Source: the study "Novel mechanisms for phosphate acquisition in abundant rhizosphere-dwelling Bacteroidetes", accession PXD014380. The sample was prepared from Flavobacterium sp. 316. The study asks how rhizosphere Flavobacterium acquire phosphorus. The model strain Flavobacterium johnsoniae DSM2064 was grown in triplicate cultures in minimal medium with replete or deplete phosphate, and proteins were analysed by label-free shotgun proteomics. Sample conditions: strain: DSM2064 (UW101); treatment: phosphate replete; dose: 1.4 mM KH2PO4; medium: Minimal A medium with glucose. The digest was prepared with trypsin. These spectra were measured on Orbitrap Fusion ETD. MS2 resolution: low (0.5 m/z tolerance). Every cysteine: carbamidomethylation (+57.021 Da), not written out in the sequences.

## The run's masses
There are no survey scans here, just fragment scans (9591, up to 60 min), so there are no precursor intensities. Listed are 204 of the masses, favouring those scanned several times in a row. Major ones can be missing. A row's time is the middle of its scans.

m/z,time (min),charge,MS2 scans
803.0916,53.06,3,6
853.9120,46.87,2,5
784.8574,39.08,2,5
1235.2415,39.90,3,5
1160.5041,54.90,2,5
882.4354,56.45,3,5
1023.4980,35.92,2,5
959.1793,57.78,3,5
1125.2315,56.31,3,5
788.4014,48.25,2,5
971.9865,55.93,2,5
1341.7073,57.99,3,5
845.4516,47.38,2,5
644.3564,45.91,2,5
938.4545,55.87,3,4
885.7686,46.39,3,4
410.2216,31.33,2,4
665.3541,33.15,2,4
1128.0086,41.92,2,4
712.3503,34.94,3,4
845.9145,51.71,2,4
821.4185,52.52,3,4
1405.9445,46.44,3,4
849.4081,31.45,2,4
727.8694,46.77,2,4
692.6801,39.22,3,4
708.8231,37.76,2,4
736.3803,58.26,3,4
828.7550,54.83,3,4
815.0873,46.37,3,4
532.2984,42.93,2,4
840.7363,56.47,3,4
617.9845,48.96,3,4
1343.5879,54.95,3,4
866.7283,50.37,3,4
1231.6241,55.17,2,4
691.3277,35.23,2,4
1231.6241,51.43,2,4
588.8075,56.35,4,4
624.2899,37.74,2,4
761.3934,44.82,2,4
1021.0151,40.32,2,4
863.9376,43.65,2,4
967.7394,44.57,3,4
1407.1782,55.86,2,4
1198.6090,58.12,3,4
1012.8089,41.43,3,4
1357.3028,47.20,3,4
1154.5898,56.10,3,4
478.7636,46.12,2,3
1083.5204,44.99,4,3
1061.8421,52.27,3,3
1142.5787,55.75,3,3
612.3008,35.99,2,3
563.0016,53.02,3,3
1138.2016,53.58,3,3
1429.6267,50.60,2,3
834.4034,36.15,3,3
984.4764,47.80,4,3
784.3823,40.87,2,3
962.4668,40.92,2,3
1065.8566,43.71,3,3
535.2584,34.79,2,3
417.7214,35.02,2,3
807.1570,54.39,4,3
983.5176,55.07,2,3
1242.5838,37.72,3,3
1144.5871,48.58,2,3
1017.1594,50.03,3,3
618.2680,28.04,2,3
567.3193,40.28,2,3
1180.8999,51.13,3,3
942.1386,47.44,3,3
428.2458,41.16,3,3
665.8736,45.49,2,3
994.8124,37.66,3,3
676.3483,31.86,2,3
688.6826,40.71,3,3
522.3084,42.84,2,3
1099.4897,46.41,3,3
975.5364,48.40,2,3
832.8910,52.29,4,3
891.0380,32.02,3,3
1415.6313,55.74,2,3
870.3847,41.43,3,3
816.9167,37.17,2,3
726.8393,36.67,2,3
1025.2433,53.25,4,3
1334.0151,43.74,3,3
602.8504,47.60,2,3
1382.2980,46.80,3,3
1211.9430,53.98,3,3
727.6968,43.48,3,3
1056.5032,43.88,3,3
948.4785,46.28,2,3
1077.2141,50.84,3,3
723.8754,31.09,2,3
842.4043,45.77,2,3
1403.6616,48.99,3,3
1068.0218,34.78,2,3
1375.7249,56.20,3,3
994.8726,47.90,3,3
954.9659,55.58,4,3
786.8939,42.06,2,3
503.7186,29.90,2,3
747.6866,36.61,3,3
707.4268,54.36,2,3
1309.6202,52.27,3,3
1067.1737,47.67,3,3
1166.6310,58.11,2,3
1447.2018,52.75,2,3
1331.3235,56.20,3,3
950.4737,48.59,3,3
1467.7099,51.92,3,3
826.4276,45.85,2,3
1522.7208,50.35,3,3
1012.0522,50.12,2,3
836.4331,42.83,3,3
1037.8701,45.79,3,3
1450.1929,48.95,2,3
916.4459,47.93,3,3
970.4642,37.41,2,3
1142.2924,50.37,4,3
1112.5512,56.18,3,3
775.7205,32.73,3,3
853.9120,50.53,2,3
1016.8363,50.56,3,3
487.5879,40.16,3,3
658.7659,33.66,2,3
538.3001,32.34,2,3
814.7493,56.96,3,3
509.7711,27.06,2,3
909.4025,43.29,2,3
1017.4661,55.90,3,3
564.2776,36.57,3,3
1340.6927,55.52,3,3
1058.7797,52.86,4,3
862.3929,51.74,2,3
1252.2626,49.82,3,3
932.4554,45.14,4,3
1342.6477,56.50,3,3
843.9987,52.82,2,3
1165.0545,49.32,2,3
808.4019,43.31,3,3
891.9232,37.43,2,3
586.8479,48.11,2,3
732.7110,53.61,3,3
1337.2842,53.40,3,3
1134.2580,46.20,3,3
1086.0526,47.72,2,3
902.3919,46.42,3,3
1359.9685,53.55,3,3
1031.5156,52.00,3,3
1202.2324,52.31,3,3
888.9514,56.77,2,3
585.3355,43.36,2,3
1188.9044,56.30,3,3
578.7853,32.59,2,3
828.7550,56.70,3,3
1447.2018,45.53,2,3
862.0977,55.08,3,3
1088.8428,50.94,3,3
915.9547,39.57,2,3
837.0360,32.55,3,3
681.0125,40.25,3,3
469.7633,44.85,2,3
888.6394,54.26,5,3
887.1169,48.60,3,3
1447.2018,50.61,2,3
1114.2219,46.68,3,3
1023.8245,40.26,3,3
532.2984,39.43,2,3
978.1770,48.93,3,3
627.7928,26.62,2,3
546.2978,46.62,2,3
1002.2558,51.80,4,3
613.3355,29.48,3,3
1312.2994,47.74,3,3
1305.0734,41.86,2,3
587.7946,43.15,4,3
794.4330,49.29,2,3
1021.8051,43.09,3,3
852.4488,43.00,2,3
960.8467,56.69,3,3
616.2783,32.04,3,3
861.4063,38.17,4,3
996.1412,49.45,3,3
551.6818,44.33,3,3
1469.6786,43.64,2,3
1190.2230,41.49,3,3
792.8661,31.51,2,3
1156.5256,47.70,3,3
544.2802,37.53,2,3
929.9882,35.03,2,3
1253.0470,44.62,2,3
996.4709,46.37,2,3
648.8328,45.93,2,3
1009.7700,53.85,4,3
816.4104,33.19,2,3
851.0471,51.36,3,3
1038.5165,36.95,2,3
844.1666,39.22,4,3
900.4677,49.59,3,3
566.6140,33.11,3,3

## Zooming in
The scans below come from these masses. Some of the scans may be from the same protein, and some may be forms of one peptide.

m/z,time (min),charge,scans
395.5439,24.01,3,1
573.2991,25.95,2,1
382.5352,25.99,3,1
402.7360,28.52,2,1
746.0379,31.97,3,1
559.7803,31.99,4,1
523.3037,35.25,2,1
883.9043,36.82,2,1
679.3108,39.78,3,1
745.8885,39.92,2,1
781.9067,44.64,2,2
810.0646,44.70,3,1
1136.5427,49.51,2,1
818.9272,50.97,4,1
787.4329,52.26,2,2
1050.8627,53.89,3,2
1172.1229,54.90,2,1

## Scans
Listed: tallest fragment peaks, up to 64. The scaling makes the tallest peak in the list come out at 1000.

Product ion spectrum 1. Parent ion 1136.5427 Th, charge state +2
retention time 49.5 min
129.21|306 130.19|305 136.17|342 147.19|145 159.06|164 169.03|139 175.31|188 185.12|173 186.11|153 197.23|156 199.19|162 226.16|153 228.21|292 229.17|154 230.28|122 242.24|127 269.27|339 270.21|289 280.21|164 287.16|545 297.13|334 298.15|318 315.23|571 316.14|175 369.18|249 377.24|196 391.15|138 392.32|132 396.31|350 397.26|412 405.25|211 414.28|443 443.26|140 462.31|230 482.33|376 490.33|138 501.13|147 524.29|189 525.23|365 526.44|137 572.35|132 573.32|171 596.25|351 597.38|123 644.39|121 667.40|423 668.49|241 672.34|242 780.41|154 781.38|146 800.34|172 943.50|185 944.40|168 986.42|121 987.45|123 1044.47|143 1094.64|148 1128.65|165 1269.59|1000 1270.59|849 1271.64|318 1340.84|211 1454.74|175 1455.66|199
Likeliest peptide: QWVQFENAPQTYLANYSGR [99%]
Source protein: Protein involved in gliding motility SprD (SAMN02927916_0929, A0ABY0LC92, Flavobacterium anhuiense)
Assignments: 136.17 [immonium Y], 159.06 [immonium W], 175.31 [y1], 287.16 [a2], 297.13 [b2-H2O], 315.23 [b2], 396.31 [b3-H2O], 397.26 [b3-NH3], 414.28 [b3], 482.33 [y4], 524.29 [b4-H2O], 525.23 [b4-NH3], 596.25 [y5], 597.38 [y5 13C], 667.40 [y6], 668.49 [y6 13C], 672.34 [b5-NH3], 780.41 [y7], 943.50 [y8], 986.42 [b8-NH3], 1044.47 [y9], 1269.59 [y11], 1270.59 [y11 13C], 1340.84 [y12], 1454.74 [y13], 1455.66 [y13 13C]

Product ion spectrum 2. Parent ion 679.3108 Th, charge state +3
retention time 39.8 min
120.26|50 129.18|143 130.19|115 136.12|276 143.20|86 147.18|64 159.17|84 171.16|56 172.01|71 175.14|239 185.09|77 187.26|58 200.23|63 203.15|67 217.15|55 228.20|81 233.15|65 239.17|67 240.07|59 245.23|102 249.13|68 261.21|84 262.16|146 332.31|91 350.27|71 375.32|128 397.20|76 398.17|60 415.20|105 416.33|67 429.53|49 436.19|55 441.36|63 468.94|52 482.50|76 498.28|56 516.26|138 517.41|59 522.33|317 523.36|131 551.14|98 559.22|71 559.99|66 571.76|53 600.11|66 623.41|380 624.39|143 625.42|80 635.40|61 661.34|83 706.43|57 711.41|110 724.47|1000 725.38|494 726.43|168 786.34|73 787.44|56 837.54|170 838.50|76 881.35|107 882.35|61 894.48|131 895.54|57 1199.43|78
Likeliest peptide: YNHTYSDM[Oxidation]NGITTFISR [99%]
Source protein: Por secretion system C-terminal sorting domain-containing protein (SAMN02927916_1523, A0ABY0LIW0, Flavobacterium anhuiense)
Assignments: 136.12 [immonium Y], 175.14 [y1], 245.23 [y2-NH3], 261.21 [b2-NH3], 262.16 [y2], 375.32 [y3], 397.20 [b3-H2O], 415.20 [b3], 441.36 [b7²⁺], 498.28 [b4-H2O], 516.26 [b4], 517.41 [b4 13C], 522.33 [y4], 523.36 [y4 13C], 571.76 [b9²⁺], 623.41 [y5], 624.39 [y5 13C], 661.34 [b5-H2O], 706.43 [y6-H2O], 724.47 [y6], 725.38 [y6 13C], 837.54 [y7], 838.50 [y7 13C], 881.35 [b7], 882.35 [b7 13C], 894.48 [y8], 895.54 [y8 13C], 1199.43 [b10]

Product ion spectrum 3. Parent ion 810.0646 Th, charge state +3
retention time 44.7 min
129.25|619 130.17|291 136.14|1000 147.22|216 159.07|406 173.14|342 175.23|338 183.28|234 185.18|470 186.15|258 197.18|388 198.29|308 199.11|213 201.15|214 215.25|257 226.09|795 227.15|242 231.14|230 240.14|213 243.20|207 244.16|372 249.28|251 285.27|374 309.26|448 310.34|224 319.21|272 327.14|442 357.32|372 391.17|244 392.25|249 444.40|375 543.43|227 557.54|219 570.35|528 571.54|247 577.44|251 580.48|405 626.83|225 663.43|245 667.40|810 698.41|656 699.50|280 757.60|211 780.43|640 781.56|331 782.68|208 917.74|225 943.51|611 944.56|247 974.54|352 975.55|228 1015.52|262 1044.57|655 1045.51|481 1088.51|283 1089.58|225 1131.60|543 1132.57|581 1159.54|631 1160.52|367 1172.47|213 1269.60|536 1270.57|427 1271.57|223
Relative to scan 1, this peptide measures about 156.10 Da heavier. Recurring here: that scan's y1, y6, y7, y8, y9 and y11. Shifted by that mass: that scan's b3 to 570.35 (b4 here).
Likeliest peptide: RQWVQFENAPQTYLANYSGR [99%]
Source protein: Protein involved in gliding motility SprD (SAMN02927916_0929, A0ABY0LC92, Flavobacterium anhuiense)
Assignments: 129.25 [a1], 136.14 [immonium Y], 159.07 [immonium W], 175.23 [y1], 285.27 [b2], 319.21 [y3], 570.35 [b4], 571.54 [b4 13C], 580.48 [b9²⁺], 667.40 [y6], 698.41 [b5], 699.50 [b5 13C], 780.43 [y7], 781.56 [y7 13C], 943.51 [y8], 944.56 [y8 13C], 974.54 [b7], 975.55 [b7 13C], 1044.57 [y9], 1045.51 [y9 13C], 1088.51 [b8], 1089.58 [b8 13C], 1159.54 [b9], 1160.52 [b9 13C], 1172.47 [y10], 1269.60 [y11], 1270.57 [y11 13C]

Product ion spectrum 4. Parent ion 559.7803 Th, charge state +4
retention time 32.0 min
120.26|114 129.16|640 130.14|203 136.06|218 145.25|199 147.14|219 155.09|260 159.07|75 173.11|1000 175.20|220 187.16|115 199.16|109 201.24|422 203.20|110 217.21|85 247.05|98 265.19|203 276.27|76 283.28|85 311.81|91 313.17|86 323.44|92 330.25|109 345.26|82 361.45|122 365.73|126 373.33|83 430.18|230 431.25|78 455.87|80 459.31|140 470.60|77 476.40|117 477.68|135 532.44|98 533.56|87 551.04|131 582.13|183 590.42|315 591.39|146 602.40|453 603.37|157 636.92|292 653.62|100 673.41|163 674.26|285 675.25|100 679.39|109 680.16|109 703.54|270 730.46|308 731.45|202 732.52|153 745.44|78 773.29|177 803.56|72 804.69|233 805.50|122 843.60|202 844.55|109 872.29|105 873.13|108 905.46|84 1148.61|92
Likeliest peptide: AEEYGSHDKTFQIKGDGVVR [99%]
Source protein: Isocitrate dehydrogenase [NADP] (NU08_2401, A0A444VY19, Flavobacterium anhuiense)
Assignments: 120.26 [immonium F], 136.06 [immonium Y], 173.11 [a2], 175.20 [y1], 187.16 [y3²⁺], 201.24 [b2], 330.25 [b3], 365.73 [y7²⁺], 373.33 [y3], 551.04 [b10-H2O²⁺ or y10-H2O²⁺], 602.40 [y6], 603.37 [y6 13C], 730.46 [y7], 843.60 [y8], 844.55 [y8 13C]

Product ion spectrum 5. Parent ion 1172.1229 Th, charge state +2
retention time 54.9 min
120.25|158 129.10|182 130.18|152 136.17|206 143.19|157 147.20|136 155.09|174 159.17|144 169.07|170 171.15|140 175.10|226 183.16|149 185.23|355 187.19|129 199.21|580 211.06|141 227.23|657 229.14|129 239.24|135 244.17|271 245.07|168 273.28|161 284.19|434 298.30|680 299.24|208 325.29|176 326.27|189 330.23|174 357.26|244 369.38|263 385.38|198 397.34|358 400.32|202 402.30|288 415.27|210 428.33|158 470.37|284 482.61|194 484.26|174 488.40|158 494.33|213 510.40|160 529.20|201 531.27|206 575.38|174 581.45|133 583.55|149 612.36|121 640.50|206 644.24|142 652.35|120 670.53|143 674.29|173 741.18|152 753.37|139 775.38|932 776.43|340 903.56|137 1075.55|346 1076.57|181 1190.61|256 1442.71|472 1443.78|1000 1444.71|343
Likeliest peptide: IIAVLDAGFPGVN[Deamidated]TAQPFENLR [85%]; or IIAVLDAGFPGVNTAQ[Deamidated]PFENLR [10%]
Source protein: Por secretion system C-terminal sorting domain-containing protein (SAMN02927916_1523, A0ABY0LIW0, Flavobacterium anhuiense)
Assignments under the best match: 120.25 [immonium F], 175.10 [y1], 199.21 [a2], 227.23 [b2], 298.30 [b3], 369.38 [a4], 397.34 [b4], 402.30 [y3], 510.40 [b5], 531.27 [y4], 753.37 [b8], 775.38 [y6], 776.43 [y6 13C], 903.56 [y7], 1075.55 [y9], 1076.57 [y9 13C], 1190.61 [y10], 1443.78 [y13], 1444.71 [y13 13C]

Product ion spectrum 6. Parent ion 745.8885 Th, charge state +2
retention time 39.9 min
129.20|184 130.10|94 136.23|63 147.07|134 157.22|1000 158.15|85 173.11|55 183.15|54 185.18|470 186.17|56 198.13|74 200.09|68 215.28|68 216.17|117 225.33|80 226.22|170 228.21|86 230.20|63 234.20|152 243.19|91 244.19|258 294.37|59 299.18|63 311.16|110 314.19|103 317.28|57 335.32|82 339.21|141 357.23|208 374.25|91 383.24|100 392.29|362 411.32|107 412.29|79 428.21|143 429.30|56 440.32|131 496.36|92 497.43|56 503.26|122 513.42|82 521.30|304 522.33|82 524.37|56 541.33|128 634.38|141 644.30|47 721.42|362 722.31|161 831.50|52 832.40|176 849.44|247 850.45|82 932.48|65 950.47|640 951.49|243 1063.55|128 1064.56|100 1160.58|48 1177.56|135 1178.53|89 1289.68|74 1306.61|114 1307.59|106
Likeliest peptide: unassigned

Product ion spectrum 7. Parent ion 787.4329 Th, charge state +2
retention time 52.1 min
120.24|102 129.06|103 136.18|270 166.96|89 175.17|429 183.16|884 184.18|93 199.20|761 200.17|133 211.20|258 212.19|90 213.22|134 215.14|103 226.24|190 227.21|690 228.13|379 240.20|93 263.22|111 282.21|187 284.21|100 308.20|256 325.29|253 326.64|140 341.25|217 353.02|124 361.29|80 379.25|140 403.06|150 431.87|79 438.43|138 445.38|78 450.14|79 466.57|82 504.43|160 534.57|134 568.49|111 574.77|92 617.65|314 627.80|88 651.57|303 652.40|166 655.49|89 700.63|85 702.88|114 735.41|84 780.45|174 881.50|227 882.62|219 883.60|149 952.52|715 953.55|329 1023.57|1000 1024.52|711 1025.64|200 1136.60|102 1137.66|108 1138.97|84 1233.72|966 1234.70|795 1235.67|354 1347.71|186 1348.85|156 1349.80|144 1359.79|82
Likeliest peptide: unassigned

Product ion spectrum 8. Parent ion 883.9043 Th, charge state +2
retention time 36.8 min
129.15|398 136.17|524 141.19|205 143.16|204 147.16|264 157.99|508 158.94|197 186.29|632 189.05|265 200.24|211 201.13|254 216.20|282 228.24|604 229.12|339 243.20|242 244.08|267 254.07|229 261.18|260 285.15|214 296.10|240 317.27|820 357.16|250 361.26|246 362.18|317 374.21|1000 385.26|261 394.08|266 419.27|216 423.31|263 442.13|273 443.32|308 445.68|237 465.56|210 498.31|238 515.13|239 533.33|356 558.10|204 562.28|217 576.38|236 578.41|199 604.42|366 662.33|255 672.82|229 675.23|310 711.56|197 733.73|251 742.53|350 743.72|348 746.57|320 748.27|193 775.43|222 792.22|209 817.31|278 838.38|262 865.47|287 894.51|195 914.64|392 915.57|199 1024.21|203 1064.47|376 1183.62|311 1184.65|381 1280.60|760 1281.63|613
Likeliest peptide: NAMGIPSEEYAASNNAK [99%]
Source protein: Uncharacterized conserved protein, DUF2141 family (SAMN02927916_2939, A0ABY0LV36, Flavobacterium anhuiense)
Assignments: 129.15 [y1-H2O], 136.17 [immonium Y], 147.16 [y1], 186.29 [b2], 200.24 [y2-H2O], 201.13 [y2-NH3], 317.27 [b3], 357.16 [b4-NH3], 374.21 [b4], 533.33 [y5], 604.42 [y6], 675.23 [y7], 838.38 [y8], 1183.62 [y11], 1280.60 [y12], 1281.63 [y12 13C]

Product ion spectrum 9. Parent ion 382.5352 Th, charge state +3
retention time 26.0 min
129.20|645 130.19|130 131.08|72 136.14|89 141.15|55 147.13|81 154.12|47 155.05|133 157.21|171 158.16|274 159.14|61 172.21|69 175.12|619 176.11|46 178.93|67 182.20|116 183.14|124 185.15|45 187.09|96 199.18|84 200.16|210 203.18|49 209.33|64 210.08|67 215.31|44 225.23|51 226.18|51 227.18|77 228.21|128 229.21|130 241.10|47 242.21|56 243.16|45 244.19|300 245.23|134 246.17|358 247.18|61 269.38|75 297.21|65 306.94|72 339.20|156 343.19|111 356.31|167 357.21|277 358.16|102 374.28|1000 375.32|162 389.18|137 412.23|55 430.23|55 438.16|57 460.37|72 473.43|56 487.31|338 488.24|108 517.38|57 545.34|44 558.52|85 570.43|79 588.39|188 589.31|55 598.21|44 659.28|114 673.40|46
Likeliest peptide: AKADSDALQAR [99%]
Source protein: Protein involved in gliding motility SprD (SAMN02927916_0929, A0ABY0LC92, Flavobacterium anhuiense)
Assignments: 136.14 [b3²⁺], 158.16 [y1-NH3], 172.21 [a2], 175.12 [y1], 182.20 [b2-H2O], 183.14 [b2-NH3], 200.16 [b2], 228.21 [b5-H2O²⁺ or y2-H2O], 244.19 [y4²⁺], 246.17 [y2], 357.21 [y3-NH3], 374.28 [y3], 375.32 [y3 13C], 487.31 [y4], 488.24 [y4 13C], 588.39 [b6], 589.31 [b6 13C], 659.28 [b7], 673.40 [y6]

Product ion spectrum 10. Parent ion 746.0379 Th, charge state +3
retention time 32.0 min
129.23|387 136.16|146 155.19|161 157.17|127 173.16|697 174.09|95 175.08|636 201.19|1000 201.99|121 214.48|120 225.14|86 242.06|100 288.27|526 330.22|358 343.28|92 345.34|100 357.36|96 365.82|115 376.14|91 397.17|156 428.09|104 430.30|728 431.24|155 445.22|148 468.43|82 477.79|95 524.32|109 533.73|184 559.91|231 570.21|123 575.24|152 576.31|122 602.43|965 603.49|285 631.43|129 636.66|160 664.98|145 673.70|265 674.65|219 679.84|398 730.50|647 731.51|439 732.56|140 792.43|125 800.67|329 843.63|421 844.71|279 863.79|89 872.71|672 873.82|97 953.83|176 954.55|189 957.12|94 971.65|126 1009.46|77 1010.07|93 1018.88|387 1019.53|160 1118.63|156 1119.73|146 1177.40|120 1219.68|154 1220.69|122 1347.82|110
The same neutral mass as scan 4, in a different charge state and at about the same time. The peaks in common include scan 4's b2, b3, y1, y6, y7, y7²⁺ and y8.
Likeliest peptide: AEEYGSHDKTFQIKGDGVVR [99%]
Source protein: Isocitrate dehydrogenase [NADP] (NU08_2401, A0A444VY19, Flavobacterium anhuiense)
Assignments: 136.16 [immonium Y], 157.17 [y1-H2O], 173.16 [a2], 175.08 [y1], 201.19 [b2], 330.22 [b3], 365.82 [y7²⁺], 430.30 [y4], 431.24 [y4 13C], 445.22 [b8²⁺], 559.91 [y10²⁺ or b10²⁺], 602.43 [y6], 603.49 [y6 13C], 636.66 [y17³⁺], 730.50 [y7], 800.67 [y14²⁺], 843.63 [y8], 844.71 [y8 13C], 872.71 [y16²⁺], 971.65 [y9], 1009.46 [y18-H2O²⁺], 1018.88 [y18²⁺], 1118.63 [y10 or b10], 1219.68 [y11], 1220.69 [y11 13C], 1347.82 [y12]

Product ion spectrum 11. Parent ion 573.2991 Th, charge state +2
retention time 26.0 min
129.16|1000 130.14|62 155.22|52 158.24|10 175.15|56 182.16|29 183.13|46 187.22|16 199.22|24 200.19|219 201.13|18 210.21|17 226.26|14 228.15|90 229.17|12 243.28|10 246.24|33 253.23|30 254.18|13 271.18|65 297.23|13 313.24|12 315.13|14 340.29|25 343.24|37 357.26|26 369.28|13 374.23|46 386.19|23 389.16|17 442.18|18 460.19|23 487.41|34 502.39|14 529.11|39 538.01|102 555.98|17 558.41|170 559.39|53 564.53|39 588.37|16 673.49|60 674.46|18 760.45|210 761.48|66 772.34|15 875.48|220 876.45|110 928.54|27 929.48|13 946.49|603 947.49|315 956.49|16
The same neutral mass as scan 9, at another charge and at about the same time. Recurring here: that scan's b2, y1, y2, y3, y4 and y6.
Likeliest peptide: AKADSDALQAR [99%]
Source protein: Protein involved in gliding motility SprD (SAMN02927916_0929, A0ABY0LC92, Flavobacterium anhuiense)
Assignments: 175.15 [y1], 182.16 [b2-H2O], 183.13 [b2-NH3], 200.19 [b2], 228.15 [y2-H2O], 246.24 [y2], 253.23 [b3-H2O], 271.18 [b3], 357.26 [y3-NH3], 374.23 [y3], 386.19 [b4], 487.41 [y4], 538.01 [y10²⁺], 558.41 [y5], 559.39 [y5 13C], 564.53 [parent-H2O²⁺], 673.49 [y6], 674.46 [y6 13C], 760.45 [y7], 761.48 [y7 13C], 875.48 [y8], 876.45 [y8 13C], 928.54 [y9-H2O], 946.49 [y9], 947.49 [y9 13C]

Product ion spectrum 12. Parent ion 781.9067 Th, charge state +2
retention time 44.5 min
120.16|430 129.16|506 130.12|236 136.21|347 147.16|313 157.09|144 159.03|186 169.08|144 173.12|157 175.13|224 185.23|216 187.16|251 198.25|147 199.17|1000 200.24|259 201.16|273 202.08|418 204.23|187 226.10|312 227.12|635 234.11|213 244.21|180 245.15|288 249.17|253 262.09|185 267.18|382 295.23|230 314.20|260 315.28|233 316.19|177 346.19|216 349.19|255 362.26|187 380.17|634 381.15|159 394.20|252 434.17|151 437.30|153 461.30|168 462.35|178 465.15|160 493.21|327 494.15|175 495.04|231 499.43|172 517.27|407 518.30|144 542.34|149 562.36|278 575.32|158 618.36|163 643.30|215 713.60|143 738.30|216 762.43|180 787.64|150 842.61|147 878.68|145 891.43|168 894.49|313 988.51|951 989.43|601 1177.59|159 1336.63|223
Likeliest peptide: no confident match

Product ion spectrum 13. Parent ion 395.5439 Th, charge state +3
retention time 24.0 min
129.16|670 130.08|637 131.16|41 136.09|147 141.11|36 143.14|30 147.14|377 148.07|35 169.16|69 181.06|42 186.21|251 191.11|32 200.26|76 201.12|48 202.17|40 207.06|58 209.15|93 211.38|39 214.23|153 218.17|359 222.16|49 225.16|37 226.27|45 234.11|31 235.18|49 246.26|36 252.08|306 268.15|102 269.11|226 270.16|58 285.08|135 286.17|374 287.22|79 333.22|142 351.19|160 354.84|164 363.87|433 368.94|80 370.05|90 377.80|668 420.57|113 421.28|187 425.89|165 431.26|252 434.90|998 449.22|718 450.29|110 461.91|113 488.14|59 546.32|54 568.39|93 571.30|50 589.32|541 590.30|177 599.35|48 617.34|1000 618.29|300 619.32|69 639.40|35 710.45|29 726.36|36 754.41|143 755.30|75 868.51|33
Likeliest peptide: ERYPAHNVAK [99%]
Source protein: Xaa-Pro aminopeptidase (SAMN02927916_1183, A0ABY0LG73, Flavobacterium anhuiense)
Assignments: 129.16 [y1-H2O], 136.09 [immonium Y], 147.14 [y1], 218.17 [y2], 225.16 [b3²⁺], 268.15 [b2-H2O], 269.11 [b2-NH3], 285.08 [y5²⁺], 286.17 [b2], 377.80 [b6²⁺], 421.28 [a3], 425.89 [b7-H2O²⁺], 431.26 [y4], 434.90 [b7²⁺], 449.22 [b3], 546.32 [b4], 568.39 [y5], 599.35 [b5-H2O], 617.34 [b5], 618.29 [b5 13C], 639.40 [y6], 754.41 [b6], 755.30 [b6 13C], 868.51 [b7]

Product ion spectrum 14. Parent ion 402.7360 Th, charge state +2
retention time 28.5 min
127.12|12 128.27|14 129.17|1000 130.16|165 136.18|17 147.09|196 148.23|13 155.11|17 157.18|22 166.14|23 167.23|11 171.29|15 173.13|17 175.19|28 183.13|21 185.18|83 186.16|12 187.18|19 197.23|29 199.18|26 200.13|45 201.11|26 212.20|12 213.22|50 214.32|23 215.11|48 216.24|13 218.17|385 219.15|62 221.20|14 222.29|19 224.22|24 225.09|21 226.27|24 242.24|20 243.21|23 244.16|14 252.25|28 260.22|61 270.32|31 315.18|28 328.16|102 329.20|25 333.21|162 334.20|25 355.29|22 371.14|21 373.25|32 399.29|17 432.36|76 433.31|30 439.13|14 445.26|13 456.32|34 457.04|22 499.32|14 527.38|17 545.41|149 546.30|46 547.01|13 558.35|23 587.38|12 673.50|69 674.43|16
Likeliest peptide: unassigned

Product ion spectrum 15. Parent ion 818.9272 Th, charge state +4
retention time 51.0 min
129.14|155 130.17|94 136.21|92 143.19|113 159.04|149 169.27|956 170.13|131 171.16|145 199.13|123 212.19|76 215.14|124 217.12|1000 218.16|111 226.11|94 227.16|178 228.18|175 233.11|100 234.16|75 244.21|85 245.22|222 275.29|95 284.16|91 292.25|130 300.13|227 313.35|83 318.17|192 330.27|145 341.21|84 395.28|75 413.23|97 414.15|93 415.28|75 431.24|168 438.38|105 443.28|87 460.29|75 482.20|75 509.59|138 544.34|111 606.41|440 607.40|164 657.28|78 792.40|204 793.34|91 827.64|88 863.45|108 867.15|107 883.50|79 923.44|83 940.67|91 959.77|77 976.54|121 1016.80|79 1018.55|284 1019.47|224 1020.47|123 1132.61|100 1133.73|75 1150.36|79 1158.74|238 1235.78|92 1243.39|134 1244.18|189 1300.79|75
Likeliest peptide: IMTSELLGLGLIDKADVQNENPEWPAYKK [90%]
Source protein: Xaa-Pro aminopeptidase (SAMN02927916_1183, A0ABY0LG73, Flavobacterium anhuiense)
Assignments: 129.14 [y1-H2O], 136.21 [immonium Y], 159.04 [immonium W], 217.12 [a2], 227.16 [b2-H2O], 245.22 [b2], 275.29 [y2], 318.17 [a3], 438.38 [y3], 544.34 [b5-H2O], 606.41 [y5], 607.40 [y5 13C], 657.28 [b6-H2O], 792.40 [y6], 793.34 [y6 13C], 867.15 [y23³⁺], 940.67 [b18-H2O²⁺ or b9-H2O], 1016.80 [y17²⁺], 1018.55 [y8], 1019.47 [y8 13C], 1132.61 [y9], 1133.73 [y9 13C], 1243.39 [y22²⁺]

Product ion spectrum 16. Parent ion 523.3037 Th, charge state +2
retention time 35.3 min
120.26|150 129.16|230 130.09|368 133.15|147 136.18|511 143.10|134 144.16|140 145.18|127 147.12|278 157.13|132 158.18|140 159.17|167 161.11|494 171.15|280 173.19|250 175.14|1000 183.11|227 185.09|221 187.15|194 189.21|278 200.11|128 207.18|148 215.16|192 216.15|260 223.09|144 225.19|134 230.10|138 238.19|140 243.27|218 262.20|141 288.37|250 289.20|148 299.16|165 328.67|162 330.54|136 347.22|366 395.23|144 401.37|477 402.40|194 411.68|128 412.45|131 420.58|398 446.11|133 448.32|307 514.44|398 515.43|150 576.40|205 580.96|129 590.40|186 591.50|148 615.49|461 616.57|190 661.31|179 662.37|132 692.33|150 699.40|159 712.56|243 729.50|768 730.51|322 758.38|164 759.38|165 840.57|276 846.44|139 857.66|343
Likeliest peptide: TSQNTIILR [99%]
Source protein: RagB/SusD domain protein (NU08_4553, A0A1G5JT13, Flavobacterium anhuiense)
Assignments: 157.13 [y1-H2O], 158.18 [y1-NH3], 161.11 [a2], 171.15 [b2-H2O], 175.14 [y1], 189.21 [b2], 288.37 [y2], 299.16 [b3-H2O], 401.37 [y3], 615.49 [y5], 616.57 [y5 13C], 729.50 [y6], 730.51 [y6 13C], 758.38 [b7], 840.57 [y7-NH3], 857.66 [y7]

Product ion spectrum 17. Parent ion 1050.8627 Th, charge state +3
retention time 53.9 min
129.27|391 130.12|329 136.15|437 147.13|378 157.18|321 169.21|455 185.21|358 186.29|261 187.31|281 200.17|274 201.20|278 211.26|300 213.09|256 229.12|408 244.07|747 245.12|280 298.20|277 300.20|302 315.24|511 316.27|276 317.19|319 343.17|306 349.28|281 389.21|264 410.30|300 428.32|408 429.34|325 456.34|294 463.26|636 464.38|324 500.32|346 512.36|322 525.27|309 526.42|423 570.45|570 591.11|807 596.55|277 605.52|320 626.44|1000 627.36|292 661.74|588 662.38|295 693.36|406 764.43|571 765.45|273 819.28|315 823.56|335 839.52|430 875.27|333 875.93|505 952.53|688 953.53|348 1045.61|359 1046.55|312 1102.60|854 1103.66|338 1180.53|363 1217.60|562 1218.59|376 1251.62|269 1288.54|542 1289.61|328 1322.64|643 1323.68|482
Likeliest peptide: IAGRPEQAEVEAAIDQAIAN[Deamidated]GPALAMVNSDK [90%]
Source protein: Isocitrate dehydrogenase [NADP] (NU08_2401, A0A444VY19, Flavobacterium anhuiense)
Assignments: 147.13 [y1], 157.18 [a2], 185.21 [b2], 349.28 [y3], 463.26 [y4], 526.42 [b10²⁺], 591.11 [b11²⁺], 626.44 [b12²⁺], 693.36 [y6], 764.43 [y7], 765.45 [y7 13C], 823.56 [b8], 875.93 [b17²⁺], 952.53 [b9], 953.53 [b9 13C], 1045.61 [y10], 1102.60 [y11], 1103.66 [y11 13C], 1180.53 [b11], 1217.60 [y12], 1218.59 [y12 13C], 1251.62 [b12], 1288.54 [y13], 1289.61 [y13 13C], 1322.64 [b13], 1323.68 [b13 13C]

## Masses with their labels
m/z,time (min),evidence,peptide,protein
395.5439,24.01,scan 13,ERYPAHNVAK,Xaa-Pro aminopeptidase (A0ABY0LG73)
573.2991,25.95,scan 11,AKADSDALQAR,Protein involved in gliding motility SprD (A0ABY0LC92)
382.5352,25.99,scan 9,AKADSDALQAR,Protein involved in gliding motility SprD (A0ABY0LC92)
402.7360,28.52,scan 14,no label,-
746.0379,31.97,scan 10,AEEYGSHDKTFQIKGDGVVR,Isocitrate dehydrogenase [NADP] (A0A444VY19)
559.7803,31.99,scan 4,AEEYGSHDKTFQIKGDGVVR,Isocitrate dehydrogenase [NADP] (A0A444VY19)
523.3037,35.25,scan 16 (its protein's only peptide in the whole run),TSQNTIILR,RagB/SusD domain protein (A0A1G5JT13) (rests on one peptide)
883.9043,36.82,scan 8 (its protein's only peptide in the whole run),NAMGIPSEEYAASNNAK,"Uncharacterized conserved protein, DUF2141 family (A0ABY0LV36) (rests on one peptide)"
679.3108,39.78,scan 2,YNHTYSDM[Oxidation]NGITTFISR,Por secretion system C-terminal sorting domain-containing protein (A0ABY0LIW0)
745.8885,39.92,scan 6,no label,-
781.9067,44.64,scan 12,no label,-
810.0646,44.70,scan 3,RQWVQFENAPQTYLANYSGR,Protein involved in gliding motility SprD (A0ABY0LC92)
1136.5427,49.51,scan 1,QWVQFENAPQTYLANYSGR,Protein involved in gliding motility SprD (A0ABY0LC92)
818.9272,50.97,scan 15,IMTSELLGLGLIDKADVQNENPEWPAYKK,Xaa-Pro aminopeptidase (A0ABY0LG73)
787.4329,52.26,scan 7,no label,-
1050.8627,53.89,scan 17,IAGRPEQAEVEAAIDQAIAN[Deamidated]GPALAMVNSDK,Isocitrate dehydrogenase [NADP] (A0A444VY19)
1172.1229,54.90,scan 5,IIAVLDAGFPGVN[Deamidated]TAQPFENLR (site uncertain),Por secretion system C-terminal sorting domain-containing protein (A0ABY0LIW0)

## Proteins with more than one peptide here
- Scans 1, 3, 9 and 11: 3 peptides of Protein involved in gliding motility SprD (SAMN02927916_0929, A0ABY0LC92, Flavobacterium anhuiense). These scans cover residues 66-85 and 659-669 of its 1579 residues.
- Scans 2 and 5: 2 peptides of Por secretion system C-terminal sorting domain-containing protein (SAMN02927916_1523, A0ABY0LIW0, Flavobacterium anhuiense). These scans cover residues 172-193 and 291-307 of its 535 residues.
- Scans 4, 10 and 17: 2 peptides of Isocitrate dehydrogenase [NADP] (NU08_2401, A0A444VY19, Flavobacterium anhuiense). These scans cover residues 304-334 and 415-434 of its 739 residues.
- Scans 13 and 15: 2 peptides of Xaa-Pro aminopeptidase (SAMN02927916_1183, A0ABY0LG73, Flavobacterium anhuiense). These scans cover residues 158-167 and 323-351 of its 430 residues.